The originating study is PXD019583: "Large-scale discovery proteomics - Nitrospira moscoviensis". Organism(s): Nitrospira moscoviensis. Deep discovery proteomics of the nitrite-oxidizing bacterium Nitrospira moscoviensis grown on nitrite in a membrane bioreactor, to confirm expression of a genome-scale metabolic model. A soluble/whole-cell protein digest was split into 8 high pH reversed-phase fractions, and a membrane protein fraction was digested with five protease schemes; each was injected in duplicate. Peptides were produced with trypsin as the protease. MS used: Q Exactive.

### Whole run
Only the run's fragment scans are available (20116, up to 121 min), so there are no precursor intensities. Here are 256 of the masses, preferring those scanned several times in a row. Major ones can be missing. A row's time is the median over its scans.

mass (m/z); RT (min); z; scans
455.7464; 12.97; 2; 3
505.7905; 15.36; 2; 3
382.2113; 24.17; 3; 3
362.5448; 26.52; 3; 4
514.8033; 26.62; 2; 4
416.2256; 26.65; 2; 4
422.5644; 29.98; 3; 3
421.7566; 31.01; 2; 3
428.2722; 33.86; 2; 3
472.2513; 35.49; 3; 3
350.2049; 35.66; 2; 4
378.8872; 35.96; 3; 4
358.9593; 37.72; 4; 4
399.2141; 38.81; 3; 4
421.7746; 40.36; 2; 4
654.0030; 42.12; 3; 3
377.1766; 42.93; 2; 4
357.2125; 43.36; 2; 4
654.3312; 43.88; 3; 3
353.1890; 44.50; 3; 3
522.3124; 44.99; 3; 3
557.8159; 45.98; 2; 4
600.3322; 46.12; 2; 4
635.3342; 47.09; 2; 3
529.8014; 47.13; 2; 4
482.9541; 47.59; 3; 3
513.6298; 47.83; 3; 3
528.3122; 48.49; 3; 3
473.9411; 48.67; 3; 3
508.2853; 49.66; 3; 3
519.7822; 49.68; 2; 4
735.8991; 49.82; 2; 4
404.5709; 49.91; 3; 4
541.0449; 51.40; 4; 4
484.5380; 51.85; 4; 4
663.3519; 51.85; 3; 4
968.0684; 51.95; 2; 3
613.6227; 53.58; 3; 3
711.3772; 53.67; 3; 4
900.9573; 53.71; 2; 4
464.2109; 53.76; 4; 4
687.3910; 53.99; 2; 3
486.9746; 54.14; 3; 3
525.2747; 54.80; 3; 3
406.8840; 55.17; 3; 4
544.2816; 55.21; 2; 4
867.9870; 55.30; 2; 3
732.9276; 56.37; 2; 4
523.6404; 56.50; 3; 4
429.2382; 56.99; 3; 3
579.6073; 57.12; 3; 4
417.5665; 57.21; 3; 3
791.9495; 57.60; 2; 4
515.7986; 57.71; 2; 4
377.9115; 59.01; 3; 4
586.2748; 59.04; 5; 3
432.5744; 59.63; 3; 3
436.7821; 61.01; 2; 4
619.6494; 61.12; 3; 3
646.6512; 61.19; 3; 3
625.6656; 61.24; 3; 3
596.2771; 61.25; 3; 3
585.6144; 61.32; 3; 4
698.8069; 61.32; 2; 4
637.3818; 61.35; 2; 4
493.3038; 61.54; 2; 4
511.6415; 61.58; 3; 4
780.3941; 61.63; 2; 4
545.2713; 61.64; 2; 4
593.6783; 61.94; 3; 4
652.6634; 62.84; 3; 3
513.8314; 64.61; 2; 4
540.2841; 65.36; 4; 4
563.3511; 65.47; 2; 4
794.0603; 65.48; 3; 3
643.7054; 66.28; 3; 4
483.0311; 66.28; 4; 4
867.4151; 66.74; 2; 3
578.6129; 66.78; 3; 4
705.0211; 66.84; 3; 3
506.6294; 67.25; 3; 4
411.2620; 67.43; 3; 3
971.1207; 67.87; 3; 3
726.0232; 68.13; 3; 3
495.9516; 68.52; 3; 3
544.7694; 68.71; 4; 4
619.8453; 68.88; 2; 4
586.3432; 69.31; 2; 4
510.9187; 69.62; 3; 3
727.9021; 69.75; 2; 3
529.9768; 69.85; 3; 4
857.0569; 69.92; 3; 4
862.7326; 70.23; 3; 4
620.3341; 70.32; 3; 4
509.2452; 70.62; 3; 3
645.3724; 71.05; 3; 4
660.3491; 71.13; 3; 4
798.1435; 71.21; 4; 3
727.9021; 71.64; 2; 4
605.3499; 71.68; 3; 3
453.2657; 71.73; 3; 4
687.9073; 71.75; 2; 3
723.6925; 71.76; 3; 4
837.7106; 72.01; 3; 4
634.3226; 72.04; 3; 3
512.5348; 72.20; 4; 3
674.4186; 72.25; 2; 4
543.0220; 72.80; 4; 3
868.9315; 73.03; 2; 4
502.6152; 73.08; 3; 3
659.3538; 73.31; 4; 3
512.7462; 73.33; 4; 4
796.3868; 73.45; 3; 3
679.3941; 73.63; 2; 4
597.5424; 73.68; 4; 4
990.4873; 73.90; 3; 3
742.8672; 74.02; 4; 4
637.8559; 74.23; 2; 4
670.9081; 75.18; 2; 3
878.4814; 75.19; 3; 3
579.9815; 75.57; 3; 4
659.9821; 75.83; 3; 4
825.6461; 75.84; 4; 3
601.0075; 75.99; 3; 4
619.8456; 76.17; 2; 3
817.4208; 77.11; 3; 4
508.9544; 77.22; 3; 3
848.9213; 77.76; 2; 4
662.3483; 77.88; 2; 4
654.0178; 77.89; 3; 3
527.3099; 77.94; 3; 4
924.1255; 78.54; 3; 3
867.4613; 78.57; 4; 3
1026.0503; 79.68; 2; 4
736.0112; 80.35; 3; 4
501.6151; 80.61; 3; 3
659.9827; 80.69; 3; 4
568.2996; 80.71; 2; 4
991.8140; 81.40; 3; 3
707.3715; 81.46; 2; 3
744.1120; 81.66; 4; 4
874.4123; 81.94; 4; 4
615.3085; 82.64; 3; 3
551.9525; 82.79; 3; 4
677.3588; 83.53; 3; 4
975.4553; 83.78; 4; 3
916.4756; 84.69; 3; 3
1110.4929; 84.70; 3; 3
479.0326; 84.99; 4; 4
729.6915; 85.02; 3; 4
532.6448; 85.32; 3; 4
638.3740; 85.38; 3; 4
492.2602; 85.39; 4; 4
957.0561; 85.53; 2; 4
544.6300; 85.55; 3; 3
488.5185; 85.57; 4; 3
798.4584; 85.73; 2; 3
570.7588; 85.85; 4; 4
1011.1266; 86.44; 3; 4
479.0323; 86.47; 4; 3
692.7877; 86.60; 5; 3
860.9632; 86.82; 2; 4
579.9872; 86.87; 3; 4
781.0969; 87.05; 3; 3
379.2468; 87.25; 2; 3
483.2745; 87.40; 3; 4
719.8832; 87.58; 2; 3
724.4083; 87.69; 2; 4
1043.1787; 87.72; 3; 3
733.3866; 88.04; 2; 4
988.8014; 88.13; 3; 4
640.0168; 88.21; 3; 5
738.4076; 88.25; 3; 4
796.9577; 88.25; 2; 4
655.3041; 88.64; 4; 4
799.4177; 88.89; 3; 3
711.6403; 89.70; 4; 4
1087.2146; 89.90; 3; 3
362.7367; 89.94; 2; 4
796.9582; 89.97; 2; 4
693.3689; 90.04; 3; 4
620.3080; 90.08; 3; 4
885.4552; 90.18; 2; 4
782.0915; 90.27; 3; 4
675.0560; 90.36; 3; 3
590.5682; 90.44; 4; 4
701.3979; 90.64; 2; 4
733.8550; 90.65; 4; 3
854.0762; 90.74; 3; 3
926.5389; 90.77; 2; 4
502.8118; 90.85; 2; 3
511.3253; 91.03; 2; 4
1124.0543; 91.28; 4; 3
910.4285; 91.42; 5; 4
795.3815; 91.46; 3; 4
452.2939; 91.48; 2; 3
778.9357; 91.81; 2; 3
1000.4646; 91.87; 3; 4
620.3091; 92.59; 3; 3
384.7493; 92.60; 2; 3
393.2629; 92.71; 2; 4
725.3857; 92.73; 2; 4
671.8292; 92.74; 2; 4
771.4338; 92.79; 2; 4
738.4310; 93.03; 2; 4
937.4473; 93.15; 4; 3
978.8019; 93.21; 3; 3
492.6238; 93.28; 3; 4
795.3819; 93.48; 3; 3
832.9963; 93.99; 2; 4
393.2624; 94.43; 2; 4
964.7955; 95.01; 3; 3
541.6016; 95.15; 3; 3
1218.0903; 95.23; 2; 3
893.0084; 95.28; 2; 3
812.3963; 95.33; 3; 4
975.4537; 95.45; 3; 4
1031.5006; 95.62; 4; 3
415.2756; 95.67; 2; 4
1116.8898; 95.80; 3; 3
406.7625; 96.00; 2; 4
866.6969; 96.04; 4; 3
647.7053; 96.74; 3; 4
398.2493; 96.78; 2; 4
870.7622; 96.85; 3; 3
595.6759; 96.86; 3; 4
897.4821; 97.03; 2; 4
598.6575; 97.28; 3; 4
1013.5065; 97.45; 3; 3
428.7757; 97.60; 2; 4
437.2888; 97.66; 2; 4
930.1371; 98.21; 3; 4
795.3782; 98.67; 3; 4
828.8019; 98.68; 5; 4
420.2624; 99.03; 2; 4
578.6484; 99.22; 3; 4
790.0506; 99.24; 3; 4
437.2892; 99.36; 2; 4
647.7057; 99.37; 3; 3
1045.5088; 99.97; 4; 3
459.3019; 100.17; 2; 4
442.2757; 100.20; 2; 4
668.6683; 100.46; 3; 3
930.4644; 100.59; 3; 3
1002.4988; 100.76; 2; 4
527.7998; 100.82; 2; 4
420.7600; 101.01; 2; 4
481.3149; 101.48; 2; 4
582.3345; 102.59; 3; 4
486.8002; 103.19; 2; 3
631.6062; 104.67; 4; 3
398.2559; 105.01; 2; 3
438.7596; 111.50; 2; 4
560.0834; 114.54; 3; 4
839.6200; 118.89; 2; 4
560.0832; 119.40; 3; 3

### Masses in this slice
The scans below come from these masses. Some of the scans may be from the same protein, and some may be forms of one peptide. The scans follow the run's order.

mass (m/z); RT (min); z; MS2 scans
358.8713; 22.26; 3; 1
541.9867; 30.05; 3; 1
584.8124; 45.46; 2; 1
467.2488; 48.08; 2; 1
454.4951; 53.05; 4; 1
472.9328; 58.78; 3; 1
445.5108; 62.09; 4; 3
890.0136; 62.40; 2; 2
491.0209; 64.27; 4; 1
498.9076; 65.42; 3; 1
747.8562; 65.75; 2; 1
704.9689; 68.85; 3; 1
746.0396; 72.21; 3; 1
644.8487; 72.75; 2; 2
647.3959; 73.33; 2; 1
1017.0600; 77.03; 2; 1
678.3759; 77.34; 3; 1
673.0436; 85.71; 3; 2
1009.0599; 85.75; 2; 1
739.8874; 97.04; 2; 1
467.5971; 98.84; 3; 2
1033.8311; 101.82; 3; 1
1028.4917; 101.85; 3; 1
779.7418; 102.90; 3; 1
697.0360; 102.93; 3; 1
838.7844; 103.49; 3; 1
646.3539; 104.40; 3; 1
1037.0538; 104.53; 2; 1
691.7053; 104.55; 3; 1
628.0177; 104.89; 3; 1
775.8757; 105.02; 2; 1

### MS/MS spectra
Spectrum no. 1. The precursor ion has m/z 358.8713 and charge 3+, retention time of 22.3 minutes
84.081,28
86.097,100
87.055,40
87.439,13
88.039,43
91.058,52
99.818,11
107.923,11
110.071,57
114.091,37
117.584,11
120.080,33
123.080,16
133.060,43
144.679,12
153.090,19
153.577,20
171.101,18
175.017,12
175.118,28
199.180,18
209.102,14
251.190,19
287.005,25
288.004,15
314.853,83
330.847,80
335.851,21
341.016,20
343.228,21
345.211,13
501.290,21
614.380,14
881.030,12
Peaks accounted for: imm(L/I) = 86.097 | imm(H) = 110.071 | y1 = 133.060 | imm(N) = 87.055 | b4 = 501.290 | a2 = 199.180 | b5 = 614.380
Putative IDs:
1. LIHHLVSAAN, probability 90%

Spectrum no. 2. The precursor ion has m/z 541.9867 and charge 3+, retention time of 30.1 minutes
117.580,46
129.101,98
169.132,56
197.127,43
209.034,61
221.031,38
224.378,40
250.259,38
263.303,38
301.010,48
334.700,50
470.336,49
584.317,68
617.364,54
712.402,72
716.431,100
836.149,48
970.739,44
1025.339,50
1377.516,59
Peaks accounted for: y8 = 716.431 | y1-H2O = 129.101 | b6 = 712.402 | b5 = 584.317 | y7 = 617.364
Putative IDs:
1. RLQEGKPVVGVLGGSK, probability 90%

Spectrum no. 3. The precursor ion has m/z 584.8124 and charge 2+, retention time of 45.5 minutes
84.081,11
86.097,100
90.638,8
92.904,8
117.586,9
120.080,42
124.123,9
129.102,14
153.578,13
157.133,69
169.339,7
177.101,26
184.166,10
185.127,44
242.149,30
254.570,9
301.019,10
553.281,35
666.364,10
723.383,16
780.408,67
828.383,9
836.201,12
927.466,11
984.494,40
Peaks accounted for: imm(L/I) = 86.097 | a2 = 157.133 | b2 = 185.127 | imm(F) = 120.080 | y9 = 984.494 | b3 = 242.149 | y8 = 927.466
Putative IDs:
1. IAGGRYTFAGR, probability 60%
2. another sequence or form, probability 40%

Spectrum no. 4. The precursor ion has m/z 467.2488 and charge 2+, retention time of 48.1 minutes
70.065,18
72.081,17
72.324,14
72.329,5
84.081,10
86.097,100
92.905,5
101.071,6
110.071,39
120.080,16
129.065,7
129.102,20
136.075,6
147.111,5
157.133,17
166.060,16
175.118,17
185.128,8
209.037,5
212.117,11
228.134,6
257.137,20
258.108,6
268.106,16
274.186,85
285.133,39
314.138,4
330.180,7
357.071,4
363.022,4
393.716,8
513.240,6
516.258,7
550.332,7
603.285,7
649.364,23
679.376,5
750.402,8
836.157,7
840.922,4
Peaks accounted for: imm(L/I) = 86.097 | y2 = 274.186 | imm(H) = 110.071 | b2 = 285.133 | y5 = 649.364 | a2 = 257.137 | imm(V) = 72.081 | y1 = 175.118 | imm(F) = 120.080 | y6 2+ = 393.716 | internal HFLD = 513.240
Putative IDs:
1. FHFLDVR, probability 90%

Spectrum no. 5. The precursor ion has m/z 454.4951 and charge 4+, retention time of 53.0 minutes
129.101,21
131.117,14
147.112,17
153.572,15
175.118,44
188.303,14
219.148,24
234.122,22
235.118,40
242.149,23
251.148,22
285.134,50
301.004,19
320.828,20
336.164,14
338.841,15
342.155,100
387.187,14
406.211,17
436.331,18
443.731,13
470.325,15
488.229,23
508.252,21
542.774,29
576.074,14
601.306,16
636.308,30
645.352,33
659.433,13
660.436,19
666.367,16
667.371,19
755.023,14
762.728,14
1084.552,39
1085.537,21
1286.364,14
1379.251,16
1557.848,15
Peaks accounted for: y1 = 175.118 | y9 = 1084.552 | b12-H2O 2+ = 645.352 | y5 = 636.308 | y9 2+ = 542.774 | b2 = 242.149 | y4 = 508.252 | b6-NH3 = 601.306 | y6 2+ = 387.187 | y7 2+ = 443.731
Putative IDs:
1. IQAAPHLPTLHQFADR, probability 90%

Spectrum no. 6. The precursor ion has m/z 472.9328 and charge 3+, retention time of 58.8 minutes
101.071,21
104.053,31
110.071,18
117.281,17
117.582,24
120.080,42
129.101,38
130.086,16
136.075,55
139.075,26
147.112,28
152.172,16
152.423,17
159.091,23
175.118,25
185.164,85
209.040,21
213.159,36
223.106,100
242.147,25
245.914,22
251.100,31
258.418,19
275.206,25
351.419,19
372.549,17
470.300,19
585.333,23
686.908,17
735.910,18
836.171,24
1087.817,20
Peaks accounted for: a2 = 185.164 | imm(Y) = 136.075 | imm(F) = 120.080 | y1-H2O = 129.101 | b2 = 213.159 | y1 = 147.112 | y2 = 275.206 | y4 = 585.333 | imm(Q) = 101.071 | y1-NH3 = 130.086
Putative IDs:
1. IVSYIQQYFKK, probability 90%

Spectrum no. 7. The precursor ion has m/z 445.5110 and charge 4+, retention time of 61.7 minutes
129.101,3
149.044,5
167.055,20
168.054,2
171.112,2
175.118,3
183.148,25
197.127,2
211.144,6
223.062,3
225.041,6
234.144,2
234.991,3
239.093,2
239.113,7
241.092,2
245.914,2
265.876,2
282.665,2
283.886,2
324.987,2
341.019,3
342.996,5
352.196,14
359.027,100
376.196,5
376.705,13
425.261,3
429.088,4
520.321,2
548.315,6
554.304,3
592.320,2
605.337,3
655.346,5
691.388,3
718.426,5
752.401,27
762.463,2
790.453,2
Peaks accounted for: y6 = 752.401 | b3 = 352.196 | y6 2+ = 376.705 | b2 = 239.113 | b5 = 548.315 | y5 = 655.346 | b7 = 718.426 | y3 = 425.261 | y1 = 175.118 | y4 = 554.304 | a5 = 520.321
Putative IDs:
1. THLPVIGVPIPTEHLR, probability 99%

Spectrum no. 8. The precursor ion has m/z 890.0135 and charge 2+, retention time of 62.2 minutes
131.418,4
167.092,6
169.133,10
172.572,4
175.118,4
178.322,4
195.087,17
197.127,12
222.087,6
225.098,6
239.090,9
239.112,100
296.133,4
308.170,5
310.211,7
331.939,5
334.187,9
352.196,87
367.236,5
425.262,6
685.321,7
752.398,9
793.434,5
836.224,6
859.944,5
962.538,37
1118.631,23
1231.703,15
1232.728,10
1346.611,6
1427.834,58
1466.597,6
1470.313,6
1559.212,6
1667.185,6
Same neutral mass as scan 7, at another charge. Recurring here: scan 7's b2, b3, y1, y3 and y6.
Peaks accounted for: b2 = 239.112 | b3 = 352.196 | y13 = 1427.834 | y8 = 962.538 | y10 = 1118.631 | y11 = 1231.703 | internal PV = 197.127 | internal PV-CO = 169.133 | b3-H2O = 334.187 | y6 = 752.398 | internal LPV = 310.211 | y3 = 425.262 | y1 = 175.118
Putative IDs:
1. THLPVIGVPIPTEHLR, probability 99%

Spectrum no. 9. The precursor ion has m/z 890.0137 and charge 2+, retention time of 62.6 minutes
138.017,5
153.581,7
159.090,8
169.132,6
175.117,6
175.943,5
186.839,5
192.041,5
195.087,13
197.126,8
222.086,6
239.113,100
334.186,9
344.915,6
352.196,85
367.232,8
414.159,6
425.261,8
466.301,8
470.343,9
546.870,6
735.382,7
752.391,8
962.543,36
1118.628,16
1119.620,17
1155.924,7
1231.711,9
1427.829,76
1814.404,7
Same precursor as scan 8 and at about the same time. Shared peaks include that scan's b3, y1, y3, y6, y8, y10, y11 and y13.
Peaks accounted for: b2 = 239.113 | b3 = 352.196 | y13 = 1427.829 | y8 = 962.543 | y10 = 1118.628 | y11 = 1231.711 | b3-H2O = 334.186 | internal PVIGV = 466.301 | internal PVIG = 367.232 | internal PV = 197.126 | y3 = 425.261 | y6 = 752.391 | y6-NH3 = 735.382 | internal PV-CO = 169.132 | y1 = 175.117
Putative IDs:
1. THLPVIGVPIPTEHLR, probability 99%

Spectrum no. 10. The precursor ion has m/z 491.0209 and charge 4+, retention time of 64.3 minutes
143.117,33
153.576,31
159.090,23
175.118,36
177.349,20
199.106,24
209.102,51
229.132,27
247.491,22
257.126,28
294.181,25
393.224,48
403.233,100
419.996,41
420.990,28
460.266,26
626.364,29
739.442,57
Peaks accounted for: b7 = 739.442 | y1 = 175.118 | a2 = 143.117 | b6 = 626.364 | y3 = 460.266 | imm(W) = 159.090
Putative IDs:
1. AVGRLELLPESAQHWVR, probability 90%

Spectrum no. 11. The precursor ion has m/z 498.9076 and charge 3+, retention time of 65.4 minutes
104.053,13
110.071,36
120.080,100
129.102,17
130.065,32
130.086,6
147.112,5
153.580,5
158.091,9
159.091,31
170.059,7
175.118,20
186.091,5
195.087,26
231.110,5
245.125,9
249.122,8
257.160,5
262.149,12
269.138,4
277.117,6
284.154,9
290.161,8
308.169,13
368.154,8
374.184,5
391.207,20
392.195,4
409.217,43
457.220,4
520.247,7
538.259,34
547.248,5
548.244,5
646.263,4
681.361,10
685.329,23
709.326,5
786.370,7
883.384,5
Peaks accounted for: imm(F) = 120.080 | b4 = 409.217 | imm(H) = 110.071 | y4 = 538.259 | imm(W) = 159.091 | b2 = 195.087 | y5 = 685.329 | y1 = 175.118 | b4-H2O = 391.207 | b3 = 308.169 | y2 = 262.149 | y2-NH3 = 245.125 | y1-NH3 = 158.091 | b3-H2O = 290.161 | internal TF = 249.122 | y6 = 786.370 | y4-H2O = 520.247 | internal FE = 277.117 | b6 = 709.326 | internal TF-H2O = 231.110 | y7-NH3 = 883.384 | y3-NH3 = 392.195
Putative IDs:
1. HGITWNTFEFSR, probability 99%

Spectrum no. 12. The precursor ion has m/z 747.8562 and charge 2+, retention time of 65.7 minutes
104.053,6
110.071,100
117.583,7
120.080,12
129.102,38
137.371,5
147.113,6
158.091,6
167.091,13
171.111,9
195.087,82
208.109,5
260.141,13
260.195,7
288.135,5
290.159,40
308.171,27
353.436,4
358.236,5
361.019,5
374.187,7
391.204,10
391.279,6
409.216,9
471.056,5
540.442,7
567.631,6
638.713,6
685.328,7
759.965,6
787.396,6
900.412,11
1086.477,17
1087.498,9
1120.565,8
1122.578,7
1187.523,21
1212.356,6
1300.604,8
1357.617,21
The same neutral mass as scan 11, at another charge and at about the same time. Recurring here: scan 11's b2, b3, b4 and y5.
Peaks accounted for: imm(H) = 110.071 | b2 = 195.087 | b3-H2O = 290.159 | b3 = 308.171 | internal TW-CO = 260.141 | a2 = 167.091 | imm(F) = 120.080 | y7 = 900.412 | b4-H2O = 391.204 | b4 = 409.216 | internal GI = 171.111 | y5 = 685.328 | y1-NH3 = 158.091 | internal TW = 288.135
Putative IDs:
1. HGITWNTFEFSR, probability 90%

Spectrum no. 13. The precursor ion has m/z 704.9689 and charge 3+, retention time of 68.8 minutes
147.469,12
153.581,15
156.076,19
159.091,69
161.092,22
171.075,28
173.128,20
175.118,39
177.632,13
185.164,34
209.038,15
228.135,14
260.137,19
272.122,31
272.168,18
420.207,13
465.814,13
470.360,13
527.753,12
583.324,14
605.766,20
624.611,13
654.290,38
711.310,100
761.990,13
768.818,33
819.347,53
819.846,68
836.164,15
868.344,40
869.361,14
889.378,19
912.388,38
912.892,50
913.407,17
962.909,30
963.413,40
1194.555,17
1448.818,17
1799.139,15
Peaks accounted for: y10 2+ = 711.310 | imm(W) = 159.091 | y12 2+ isotope = 819.846 | y12 2+ = 819.347 | y13 2+ isotope = 912.892 | y6 = 868.344 | y14 2+ isotope = 963.413 | y1 = 175.118 | y13 2+ = 912.388 | y9 2+ = 654.290 | y11 2+ = 768.818 | b3-H2O = 272.122 | y14 2+ = 962.909 | b2-H2O = 171.075 | a2 = 161.092 | y8 2+ = 605.766
Putative IDs:
1. STTWTDNPWRPFC[Carbamidomethyl]C[Carbamidomethyl]ER, probability 99%

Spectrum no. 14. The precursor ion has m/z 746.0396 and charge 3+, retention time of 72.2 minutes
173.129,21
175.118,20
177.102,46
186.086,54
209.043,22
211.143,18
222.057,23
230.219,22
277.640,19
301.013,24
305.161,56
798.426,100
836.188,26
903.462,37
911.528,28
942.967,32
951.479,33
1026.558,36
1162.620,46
Peaks accounted for: y7 = 798.426 | b3 = 186.086 | y10 = 1162.620 | y18 2+ = 951.479 | y18-NH3 2+ = 942.967 | y1 = 175.118 | internal LP = 211.143
Putative IDs:
1. GAGFPGEGTNLAHNLPLMANPR picked at isotope +2, probability 90%

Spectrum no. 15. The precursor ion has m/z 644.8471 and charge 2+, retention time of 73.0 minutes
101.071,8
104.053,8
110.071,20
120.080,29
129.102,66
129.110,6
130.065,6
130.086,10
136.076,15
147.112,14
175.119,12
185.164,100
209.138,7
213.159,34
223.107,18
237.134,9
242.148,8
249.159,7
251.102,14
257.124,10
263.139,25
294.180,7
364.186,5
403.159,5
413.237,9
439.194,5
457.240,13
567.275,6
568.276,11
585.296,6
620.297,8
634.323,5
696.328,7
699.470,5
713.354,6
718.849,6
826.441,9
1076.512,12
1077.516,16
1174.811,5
Against scan 6, this peptide measures about 128.10 Da lighter. Recurring here: that scan's b2 and y1. Moved by the same mass: scan 6's y4 to 457.240 (y3 here).
Peaks accounted for: a2 = 185.164 | y1-H2O = 129.102 | b2 = 213.159 | imm(F) = 120.080 | internal SY-CO = 223.107 | imm(Y) = 136.076 | y1 = 147.112 | internal SY = 251.102 | y3 = 457.240 | y4-NH3 = 568.276 | internal QQ = 257.124 | y1-NH3 = 130.086 | y6 = 826.441 | internal IQ = 242.148 | imm(Q) = 101.071 | y5-NH3 = 696.328 | y2 = 294.180 | y4 = 585.296 | y5 = 713.354 | internal SYI = 364.186 | internal QYF = 439.194
Putative IDs:
1. IVSYIQQYFK, probability 99%

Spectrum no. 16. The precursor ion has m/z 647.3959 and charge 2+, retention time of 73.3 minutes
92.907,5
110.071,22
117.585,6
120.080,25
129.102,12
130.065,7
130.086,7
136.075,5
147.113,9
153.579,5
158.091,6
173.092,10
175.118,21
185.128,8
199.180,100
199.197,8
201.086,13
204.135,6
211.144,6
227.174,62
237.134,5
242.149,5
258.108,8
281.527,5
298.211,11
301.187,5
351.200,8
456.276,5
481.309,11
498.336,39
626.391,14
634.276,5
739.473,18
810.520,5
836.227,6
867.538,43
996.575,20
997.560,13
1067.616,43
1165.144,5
Peaks accounted for: a2 = 199.180 | b2 = 227.174 | y10 = 1067.616 | y8 = 867.538 | y4 = 498.336 | y1 = 175.118 | y9 = 996.575 | y6 = 739.473 | y5 = 626.391 | internal AE = 201.086 | b3 = 298.211 | y4-NH3 = 481.309 | internal AE-CO = 173.092 | internal LA = 185.128 | internal AEG = 258.108 | y1-NH3 = 158.091 | internal PL = 211.144 | y7 = 810.520 | internal LQ = 242.149
Putative IDs:
1. LLAEGALQPLLR, probability 99%

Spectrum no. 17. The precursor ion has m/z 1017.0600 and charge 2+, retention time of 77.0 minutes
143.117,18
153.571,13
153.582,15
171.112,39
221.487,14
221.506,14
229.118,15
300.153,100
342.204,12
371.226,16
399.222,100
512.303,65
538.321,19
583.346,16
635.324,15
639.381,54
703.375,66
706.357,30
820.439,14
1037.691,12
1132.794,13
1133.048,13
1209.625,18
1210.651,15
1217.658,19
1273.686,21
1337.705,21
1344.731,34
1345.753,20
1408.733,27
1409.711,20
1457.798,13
Peaks accounted for: b4 = 399.222 | b3 = 300.153 | y7 = 703.375 | b5 = 512.303 | y7-CH4SO = 639.381 | b2 = 171.112 | y16-CH4SO = 1344.731 | y16 = 1408.733 | y15 = 1337.705 | y15-CH4SO = 1273.686 | b14 = 1217.658 | a2 = 143.117 | y13 = 1209.625 | a4 = 371.226 | internal EV = 229.118
Putative IDs:
1. GIEVIIAGAGGAAHLPGM[Oxidation]LAAK, probability 90%

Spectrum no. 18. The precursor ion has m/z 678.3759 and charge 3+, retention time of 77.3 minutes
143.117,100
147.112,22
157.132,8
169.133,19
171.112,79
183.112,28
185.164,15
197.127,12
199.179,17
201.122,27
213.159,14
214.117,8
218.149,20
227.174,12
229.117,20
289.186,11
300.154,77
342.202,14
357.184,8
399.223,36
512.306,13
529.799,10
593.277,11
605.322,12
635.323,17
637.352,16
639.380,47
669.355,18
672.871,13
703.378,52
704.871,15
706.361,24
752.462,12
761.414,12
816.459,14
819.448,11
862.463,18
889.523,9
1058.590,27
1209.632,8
The same neutral mass as scan 17, at another charge and at about the same time. Shared peaks include that scan's b2, b3, b4, b5, y7 and y13.
Peaks accounted for: a2 = 143.117 | b2 = 171.112 | b3 = 300.154 | y7 = 703.378 | y7-CH4SO = 639.380 | b4 = 399.223 | y2-NH3 = 201.122 | y1 = 147.112 | internal EV = 229.117 | y2 = 218.149 | y15 2+ = 669.355 | internal II-CO = 199.179 | y15-CH4SO 2+ = 637.352 | y16 2+ = 704.871 | internal VI-CO = 185.164 | internal VI = 213.159 | internal IEV = 342.202 | y8 = 816.459 | y16-CH4SO 2+ = 672.871 | b5 = 512.306 | y13 2+ = 605.322 | internal II = 227.174 | y8-CH4SO = 752.462 | y17 2+ = 761.414 | y3 = 289.186 | y9-CH4SO = 889.523 | y13 = 1209.632
Putative IDs:
1. GIEVIIAGAGGAAHLPGM[Oxidation]LAAK, probability 98%

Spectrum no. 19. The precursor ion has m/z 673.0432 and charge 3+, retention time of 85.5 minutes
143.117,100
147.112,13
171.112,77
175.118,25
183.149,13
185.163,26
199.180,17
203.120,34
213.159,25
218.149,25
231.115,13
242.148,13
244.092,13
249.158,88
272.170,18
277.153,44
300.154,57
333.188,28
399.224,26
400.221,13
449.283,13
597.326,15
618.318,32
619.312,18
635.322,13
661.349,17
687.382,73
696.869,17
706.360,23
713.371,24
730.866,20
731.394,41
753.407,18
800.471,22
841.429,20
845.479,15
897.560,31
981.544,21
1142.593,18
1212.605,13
Against scan 17, the neutral mass is about 16.00 Da lighter. The peaks in common include that scan's b2, b3 and b4. Moved by the same mass: that scan's y7 to 687.382.
Peaks accounted for: a2 = 143.117 | b2 = 171.112 | y7 = 687.382 | b3 = 300.154 | b4 = 399.224 | internal VI-CO = 185.163 | y2 = 218.149 | internal VI = 213.159 | y8 = 800.471 | y17 2+ = 753.407 | y15 2+ = 661.349 | y16 2+ = 696.869 | y13 2+ = 597.326 | internal IAG = 242.148 | y1 = 147.112
Putative IDs:
1. GIEVIIAGAGGAAHLPGMLAAK, probability 99%
Likely co-fragmented peptide: LYVADAGLAC[Carbamidomethyl]HLLGIDSAR, charge 3, m/z 672.35; its peaks: y1 = 175.118 | b2 = 277.153 | y3 = 333.188 | y6 = 618.318 | y9 = 981.544 | y11 = 1212.605

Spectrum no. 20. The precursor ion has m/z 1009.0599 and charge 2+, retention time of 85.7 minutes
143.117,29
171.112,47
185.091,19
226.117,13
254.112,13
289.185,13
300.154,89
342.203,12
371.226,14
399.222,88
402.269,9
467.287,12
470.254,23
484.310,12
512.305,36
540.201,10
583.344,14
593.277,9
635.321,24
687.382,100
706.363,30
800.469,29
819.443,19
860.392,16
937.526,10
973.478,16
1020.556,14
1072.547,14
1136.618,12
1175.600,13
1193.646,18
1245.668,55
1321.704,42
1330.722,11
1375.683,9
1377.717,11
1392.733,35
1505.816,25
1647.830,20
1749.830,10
Same neutral mass as scan 19, in a different charge state and at about the same time. Shared peaks include that scan's b2, b3, b4, y7 and y8.
Peaks accounted for: y7 = 687.382 | b3 = 300.154 | b4 = 399.222 | b2 = 171.112 | y15 = 1321.704 | b5 = 512.305 | y16 = 1392.733 | y8 = 800.469 | a2 = 143.117 | y17 = 1505.816 | y13 = 1193.646 | a4 = 371.226 | y3 = 289.185 | internal IEV = 342.203 | a5 = 484.310 | y12 = 1136.618 | y9 = 937.526 | y4 = 402.269
Putative IDs:
1. GIEVIIAGAGGAAHLPGMLAAK, probability 99%

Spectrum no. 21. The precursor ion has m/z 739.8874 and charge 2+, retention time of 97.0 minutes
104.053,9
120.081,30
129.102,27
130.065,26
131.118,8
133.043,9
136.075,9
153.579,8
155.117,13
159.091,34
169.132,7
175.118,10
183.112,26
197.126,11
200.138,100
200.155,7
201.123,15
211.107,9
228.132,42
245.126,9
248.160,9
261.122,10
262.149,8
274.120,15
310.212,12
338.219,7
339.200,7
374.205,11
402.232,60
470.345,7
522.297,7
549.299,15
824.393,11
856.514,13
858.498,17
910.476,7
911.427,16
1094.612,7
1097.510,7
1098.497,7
Peaks accounted for: a2 = 200.138 | y4 = 402.232 | b2 = 228.132 | imm(F) = 120.081 | y1-H2O = 129.102 | y8 = 858.498 | y5 = 549.299 | internal PVL = 310.212 | internal PV = 197.126 | imm(M) = 104.053 | b2-NH3 = 211.107 | y2 = 248.160 | internal FP = 245.126 | internal PV-CO = 169.132
Putative IDs:
1. NIMDFPVLFPGTK, probability 90%

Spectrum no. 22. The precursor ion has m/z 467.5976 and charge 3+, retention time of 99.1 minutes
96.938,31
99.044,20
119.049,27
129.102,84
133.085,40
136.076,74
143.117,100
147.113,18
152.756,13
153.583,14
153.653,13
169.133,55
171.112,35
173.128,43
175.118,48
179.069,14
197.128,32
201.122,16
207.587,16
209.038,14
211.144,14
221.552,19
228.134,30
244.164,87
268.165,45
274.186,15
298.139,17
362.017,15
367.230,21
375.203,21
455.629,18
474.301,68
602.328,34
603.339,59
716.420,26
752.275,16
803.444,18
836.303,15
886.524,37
Peaks accounted for: a2 = 143.117 | y2 = 244.164 | y1-H2O = 129.102 | b2 = 171.112 | y5 = 602.328 | y3 = 375.203 | y1 = 147.113
Putative IDs:
1. GLDSLLSIVQMPK, probability 90%

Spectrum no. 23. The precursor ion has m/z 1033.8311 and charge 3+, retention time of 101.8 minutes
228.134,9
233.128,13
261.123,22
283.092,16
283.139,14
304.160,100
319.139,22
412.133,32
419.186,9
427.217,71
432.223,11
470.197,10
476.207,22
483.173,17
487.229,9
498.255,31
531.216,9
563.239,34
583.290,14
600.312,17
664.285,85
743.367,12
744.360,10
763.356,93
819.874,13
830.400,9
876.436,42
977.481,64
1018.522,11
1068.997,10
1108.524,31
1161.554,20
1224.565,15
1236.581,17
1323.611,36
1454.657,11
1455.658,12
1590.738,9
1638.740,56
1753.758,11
Peaks accounted for: y2 = 304.160 | y7 = 763.356 | y6 = 664.285 | internal TLDP = 427.217 | y9 = 977.481 | y15 = 1638.740 | y8 = 876.436 | y12 = 1323.611 | y5 = 563.239 | y10 = 1108.524 | y4 = 476.207 | b3 = 319.139 | y11 = 1236.581 | y15 2+ = 819.874 | y13 isotope = 1455.658 | b7-H2O = 743.367 | b10 = 1018.522 | b4 = 432.223 | y13 = 1454.657 | y16 = 1753.758 | b7-NH3 = 744.360 | b8-H2O = 830.400 | internal NI = 228.134 | internal PSMSQ = 531.216 | y3 = 419.186
Putative IDs:
1. GFNIESLSVAP[Oxidation]TLDPSMSQMTIVTSGDER picked at isotope +1, probability 90%

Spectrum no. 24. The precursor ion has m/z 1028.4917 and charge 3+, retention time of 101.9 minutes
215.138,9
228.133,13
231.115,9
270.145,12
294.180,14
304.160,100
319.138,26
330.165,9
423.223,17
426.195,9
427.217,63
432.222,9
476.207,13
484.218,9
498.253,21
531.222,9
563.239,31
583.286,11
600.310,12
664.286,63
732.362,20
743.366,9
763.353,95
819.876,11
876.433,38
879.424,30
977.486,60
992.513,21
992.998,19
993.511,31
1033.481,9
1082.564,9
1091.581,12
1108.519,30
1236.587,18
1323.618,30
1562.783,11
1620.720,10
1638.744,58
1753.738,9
Peaks accounted for: y2 = 304.160 | y7 = 763.353 | y6 = 664.286 | internal PTLD = 427.217 | y9 = 977.486 | y15 = 1638.744 | y8 = 876.433 | y5 = 563.239 | y12 = 1323.618 | y10 = 1108.519 | b3 = 319.138 | y11 = 1236.587 | y4 = 476.207 | internal NI = 228.133 | internal APT = 270.145 | y15 2+ = 819.876 | y15-H2O = 1620.720 | b4 = 432.222 | internal IES = 330.165 | internal PSMSQ = 531.222 | internal TL = 215.138 | b7-H2O = 743.366
Putative IDs:
1. GFNIESLSVAPTLDPSMSQMTIVTSGDER picked at isotope +1, probability 90%

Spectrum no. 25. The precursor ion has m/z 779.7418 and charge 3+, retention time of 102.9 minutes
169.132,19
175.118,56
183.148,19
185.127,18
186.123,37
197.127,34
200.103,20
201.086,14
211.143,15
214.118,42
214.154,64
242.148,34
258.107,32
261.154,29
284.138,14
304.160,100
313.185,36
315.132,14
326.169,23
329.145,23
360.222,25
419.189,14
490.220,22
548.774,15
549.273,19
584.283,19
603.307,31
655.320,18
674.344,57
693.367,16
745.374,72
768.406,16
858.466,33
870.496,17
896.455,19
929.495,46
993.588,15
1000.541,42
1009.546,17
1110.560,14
Peaks accounted for: y2 = 304.160 | y7 = 745.374 | a2 = 214.154 | y6 = 674.344 | y1 = 175.118 | y9 = 929.495 | internal VN = 214.118 | y10 = 1000.541 | internal VN-CO = 186.123 | internal LAQ = 313.185 | b2 = 242.148 | y8 = 858.466 | internal QE = 258.107 | y5 = 603.307 | internal AQE = 329.145 | y4 = 490.220 | internal AQ = 200.103 | internal IP-CO = 183.148 | b8 = 896.455 | internal PWSVN = 584.283 | internal AL = 185.127 | internal PWSVNA = 655.320 | b9 = 1009.546 | b6-H2O = 693.367 | internal IP = 211.143 | internal EA = 201.086 | internal PW = 284.138 | y3 = 419.189
Putative IDs:
1. QIPWSVNALAQEAALAALADER, probability 99%

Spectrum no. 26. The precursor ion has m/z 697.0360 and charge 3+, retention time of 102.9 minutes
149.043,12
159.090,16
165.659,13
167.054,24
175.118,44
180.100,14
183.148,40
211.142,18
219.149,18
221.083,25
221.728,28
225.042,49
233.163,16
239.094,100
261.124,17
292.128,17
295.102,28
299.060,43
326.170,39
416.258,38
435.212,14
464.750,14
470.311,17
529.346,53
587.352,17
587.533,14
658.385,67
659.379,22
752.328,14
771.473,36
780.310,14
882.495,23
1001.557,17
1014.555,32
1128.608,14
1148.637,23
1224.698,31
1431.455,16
Peaks accounted for: y5 = 658.385 | y4 = 529.346 | y1 = 175.118 | internal PLD = 326.170 | y3 = 416.258 | y6 = 771.473 | y8 = 1014.555 | y10 = 1224.698 | y7-NH3 = 882.495 | b3 = 292.128 | b7 = 752.328
Putative IDs:
1. SGFEALM[Oxidation]LPLDQLELLQR, probability 99%

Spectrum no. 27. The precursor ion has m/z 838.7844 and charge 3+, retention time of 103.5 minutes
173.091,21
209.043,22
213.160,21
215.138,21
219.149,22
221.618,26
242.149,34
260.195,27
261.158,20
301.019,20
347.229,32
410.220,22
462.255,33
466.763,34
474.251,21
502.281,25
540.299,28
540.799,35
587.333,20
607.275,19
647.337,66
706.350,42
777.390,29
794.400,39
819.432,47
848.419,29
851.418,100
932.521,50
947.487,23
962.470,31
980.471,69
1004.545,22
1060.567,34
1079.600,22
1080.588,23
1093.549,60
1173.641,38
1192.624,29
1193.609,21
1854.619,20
Peaks accounted for: y8 = 851.418 | y9 = 980.471 | y6 = 647.337 | y10 = 1093.549 | y7 = 794.400 | b12 = 1173.641 | b11 = 1060.567 | b3 = 242.149 | y4 = 462.255 | y3 = 347.229 | y9-H2O = 962.470 | y11 = 1192.624 | b9 = 848.419 | y7-NH3 = 777.390 | y2 = 260.195 | b10 = 947.487 | internal VI = 213.160 | b10 2+ = 474.251 | internal AT = 173.091 | b12 2+ = 587.333 | internal LF = 261.158
Putative IDs:
1. VAAPAATEHVILFVLEGFGQDSLK picked at isotope +2, probability 99%

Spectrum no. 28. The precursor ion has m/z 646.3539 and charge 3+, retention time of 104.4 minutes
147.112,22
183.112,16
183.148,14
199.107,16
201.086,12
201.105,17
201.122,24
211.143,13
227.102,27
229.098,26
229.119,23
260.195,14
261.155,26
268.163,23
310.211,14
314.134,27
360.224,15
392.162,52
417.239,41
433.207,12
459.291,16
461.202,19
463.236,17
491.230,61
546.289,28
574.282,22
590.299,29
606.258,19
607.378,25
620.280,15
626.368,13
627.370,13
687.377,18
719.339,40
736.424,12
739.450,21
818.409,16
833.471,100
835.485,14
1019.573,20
Peaks accounted for: none made
Putative IDs: no reliable match

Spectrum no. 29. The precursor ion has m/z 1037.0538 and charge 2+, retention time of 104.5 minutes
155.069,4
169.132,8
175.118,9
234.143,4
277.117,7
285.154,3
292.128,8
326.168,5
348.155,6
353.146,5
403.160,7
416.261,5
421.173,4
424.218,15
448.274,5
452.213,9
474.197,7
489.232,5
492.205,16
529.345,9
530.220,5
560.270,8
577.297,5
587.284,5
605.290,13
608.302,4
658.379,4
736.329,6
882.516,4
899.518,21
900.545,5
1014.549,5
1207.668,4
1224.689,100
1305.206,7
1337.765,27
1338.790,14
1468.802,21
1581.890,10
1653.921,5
Compared with scan 26, this peptide measures about 15.99 Da lighter. Shared peaks include scan 26's b3, y1, y3, y4, y5, y8 and y10. Moved by the same mass: scan 26's b7 to 736.329.
Peaks accounted for: y10 = 1224.689 | y11 = 1337.765 | y12 = 1468.802 | y7 = 899.518 | b5 = 492.205 | b6 = 605.290 | y13 = 1581.890 | y4 = 529.345 | y1 = 175.118 | b3 = 292.128 | b5-H2O = 474.197 | b4-H2O = 403.160 | internal FE = 277.117 | internal FEA = 348.155 | b7 = 736.329 | y8 = 1014.549 | internal PLD = 326.168 | y3 = 416.261 | a6 = 577.297 | b6-H2O = 587.284 | b4 = 421.173 | y10-NH3 = 1207.668 | y5 = 658.379
Putative IDs:
1. SGFEALMLPLDQLELLQR, probability 99%

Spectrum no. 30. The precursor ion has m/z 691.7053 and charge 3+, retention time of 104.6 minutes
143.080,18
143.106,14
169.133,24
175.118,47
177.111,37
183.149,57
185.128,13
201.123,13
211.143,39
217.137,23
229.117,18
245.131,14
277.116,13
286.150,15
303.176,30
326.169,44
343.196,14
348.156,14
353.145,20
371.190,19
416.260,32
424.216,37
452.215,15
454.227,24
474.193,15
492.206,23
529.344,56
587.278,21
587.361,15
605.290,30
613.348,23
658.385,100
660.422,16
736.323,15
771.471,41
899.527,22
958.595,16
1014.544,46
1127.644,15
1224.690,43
The same neutral mass as scan 29, in a different charge state and at about the same time. Recurring here: that scan's b7, y1, y3, y4, y5, y7, y8 and y10.
Peaks accounted for: y5 = 658.385 | internal LP-CO = 183.149 | y4 = 529.344 | y1 = 175.118 | y8 = 1014.544 | internal PLD = 326.169 | y10 = 1224.690 | y6 = 771.471 | internal LP = 211.143 | y3 = 416.260 | y2 = 303.176 | b6 = 605.290 | internal PLDQ = 454.227 | b5 = 492.206 | internal LM-CO = 217.137 | y7 = 899.527 | b6-H2O = 587.278 | internal QLE = 371.190 | internal LD = 229.117 | y9 = 1127.644 | y2-NH3 = 286.150 | b5-H2O = 474.193 | b7 = 736.323 | internal LM = 245.131 | internal FEA = 348.156 | internal LD-CO = 201.123 | internal FE = 277.116 | internal AL = 185.128
Putative IDs:
1. SGFEALMLPLDQLELLQR, probability 99%

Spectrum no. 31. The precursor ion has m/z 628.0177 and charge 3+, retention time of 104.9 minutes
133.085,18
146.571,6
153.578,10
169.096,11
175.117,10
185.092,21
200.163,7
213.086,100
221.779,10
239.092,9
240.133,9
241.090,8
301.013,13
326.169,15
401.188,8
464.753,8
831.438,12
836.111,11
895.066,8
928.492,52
Peaks accounted for: none made
Putative IDs: no reliable match

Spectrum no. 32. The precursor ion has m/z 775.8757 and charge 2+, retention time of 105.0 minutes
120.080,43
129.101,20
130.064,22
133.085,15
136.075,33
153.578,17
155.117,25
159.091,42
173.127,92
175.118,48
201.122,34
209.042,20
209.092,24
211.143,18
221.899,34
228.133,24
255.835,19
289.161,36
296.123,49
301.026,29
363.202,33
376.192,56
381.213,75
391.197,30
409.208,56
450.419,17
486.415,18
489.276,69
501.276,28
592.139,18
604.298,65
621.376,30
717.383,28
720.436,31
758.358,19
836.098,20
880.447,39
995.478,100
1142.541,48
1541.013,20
Peaks accounted for: y9 = 995.478 | internal SL-CO = 173.127 | a4 = 381.213 | y5 = 489.276 | y6 = 604.298 | y4 = 376.192 | b4 = 409.208 | b3 = 296.123 | y1 = 175.118 | y10 = 1142.541 | imm(F) = 120.080 | y8 = 880.447 | y3 = 289.161 | internal SL = 201.122 | imm(Y) = 136.075 | b4-H2O = 391.197 | y7 = 717.383 | b2 = 209.092
Putative IDs:
1. [Gln->pyro-Glu]-QPSLFDYLDLSGGR, probability 99%

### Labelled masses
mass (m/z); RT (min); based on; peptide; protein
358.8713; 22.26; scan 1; LIHHLVSAAN; Glutamine amidotransferase (A0A0K2G8D1)
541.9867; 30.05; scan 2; RLQEGKPVVGVLGGSK; purE
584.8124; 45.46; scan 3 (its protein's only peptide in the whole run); IAGGRYTFAGR (uncertain); Putative Aldose 1-epimerase (A0A0K2GJD4), if the peptide is right (rests on one peptide)
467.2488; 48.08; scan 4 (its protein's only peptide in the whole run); FHFLDVR; Rhodanese-like protein (A0A0K2GAY3) (rests on one peptide)
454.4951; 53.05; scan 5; IQAAPHLPTLHQFADR; Glutamine amidotransferase (A0A0K2G8D1)
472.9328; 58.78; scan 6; IVSYIQQYFKK; Uncharacterized protein (A0A0K2GIW1)
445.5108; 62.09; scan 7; THLPVIGVPIPTEHLR; purE
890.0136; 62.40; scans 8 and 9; THLPVIGVPIPTEHLR; purE
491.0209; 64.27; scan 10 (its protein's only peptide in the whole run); AVGRLELLPESAQHWVR; ispU (rests on one peptide)
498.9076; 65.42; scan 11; HGITWNTFEFSR; Uncharacterized protein (A0A0K2GIW1)
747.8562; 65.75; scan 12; HGITWNTFEFSR; Uncharacterized protein (A0A0K2GIW1)
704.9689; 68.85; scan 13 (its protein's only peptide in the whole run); STTWTDNPWRPFC[Carbamidomethyl]C[Carbamidomethyl]ER; yacG (rests on one peptide)
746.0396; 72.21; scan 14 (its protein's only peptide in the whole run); GAGFPGEGTNLAHNLPLMANPR picked at isotope +2; D-xylulose 5-phosphate/D-fructose 6-phosphate phosphoketolase (A0A0K2GHE8) (rests on one peptide)
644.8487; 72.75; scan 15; IVSYIQQYFK; Uncharacterized protein (A0A0K2GIW1)
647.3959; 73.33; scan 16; LLAEGALQPLLR; 6-phosphofructokinase (A0A0K2G961)
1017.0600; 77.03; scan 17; GIEVIIAGAGGAAHLPGM[Oxidation]LAAK; purE
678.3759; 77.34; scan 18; GIEVIIAGAGGAAHLPGM[Oxidation]LAAK; purE
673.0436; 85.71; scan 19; GIEVIIAGAGGAAHLPGMLAAK; purE
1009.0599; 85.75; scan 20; GIEVIIAGAGGAAHLPGMLAAK; purE
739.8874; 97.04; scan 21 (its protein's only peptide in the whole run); NIMDFPVLFPGTK; DNA 3'-5' helicase (A0A0K2G9J8) (rests on one peptide)
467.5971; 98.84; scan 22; GLDSLLSIVQMPK; purE
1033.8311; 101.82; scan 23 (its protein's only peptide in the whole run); GFNIESLSVAP[Oxidation]TLDPSMSQMTIVTSGDER picked at isotope +1; ilvH (rests on one peptide)
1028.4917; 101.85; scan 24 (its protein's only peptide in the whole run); GFNIESLSVAPTLDPSMSQMTIVTSGDER picked at isotope +1; ilvH (rests on one peptide)
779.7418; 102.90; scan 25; QIPWSVNALAQEAALAALADER; cobD
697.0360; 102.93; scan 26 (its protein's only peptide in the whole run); SGFEALM[Oxidation]LPLDQLELLQR; Nuclear transport factor 2 family protein (A0A0K2GIX1) (rests on one peptide)
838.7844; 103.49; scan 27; VAAPAATEHVILFVLEGFGQDSLK picked at isotope +2; Uncharacterized protein (A0A0K2GIW1)
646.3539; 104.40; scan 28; unknown; -
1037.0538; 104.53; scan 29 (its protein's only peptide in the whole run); SGFEALMLPLDQLELLQR; Nuclear transport factor 2 family protein (A0A0K2GIX1) (rests on one peptide)
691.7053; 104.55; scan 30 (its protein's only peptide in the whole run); SGFEALMLPLDQLELLQR; Nuclear transport factor 2 family protein (A0A0K2GIX1) (rests on one peptide)
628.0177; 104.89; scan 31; unknown; -
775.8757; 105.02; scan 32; [Gln->pyro-Glu]-QPSLFDYLDLSGGR; Uncharacterized protein (A0A0K2GIW1)

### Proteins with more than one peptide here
- Scans 1 and 5: 2 peptides of Glutamine amidotransferase (NITMOv2_0421, A0A0K2G8D1). These scans cover residues 202-227 of its 227 residues.
- Scans 2, 7, 8, 9, 17, 18, 19, 20 and 22: 4 peptides of N5-carboxyaminoimidazole ribonucleotide mutase (purE, A0A0K2GI72). These scans cover residues 18-33 and 78-128 of its 196 residues.
- Scans 6, 11, 12, 15, 27 and 32: 5 peptides of Uncharacterized protein (NITMOv2_4502, A0A0K2GIW1). These scans cover residues 44-67, 111-122, 127-140 and 178-188 of its 342 residues.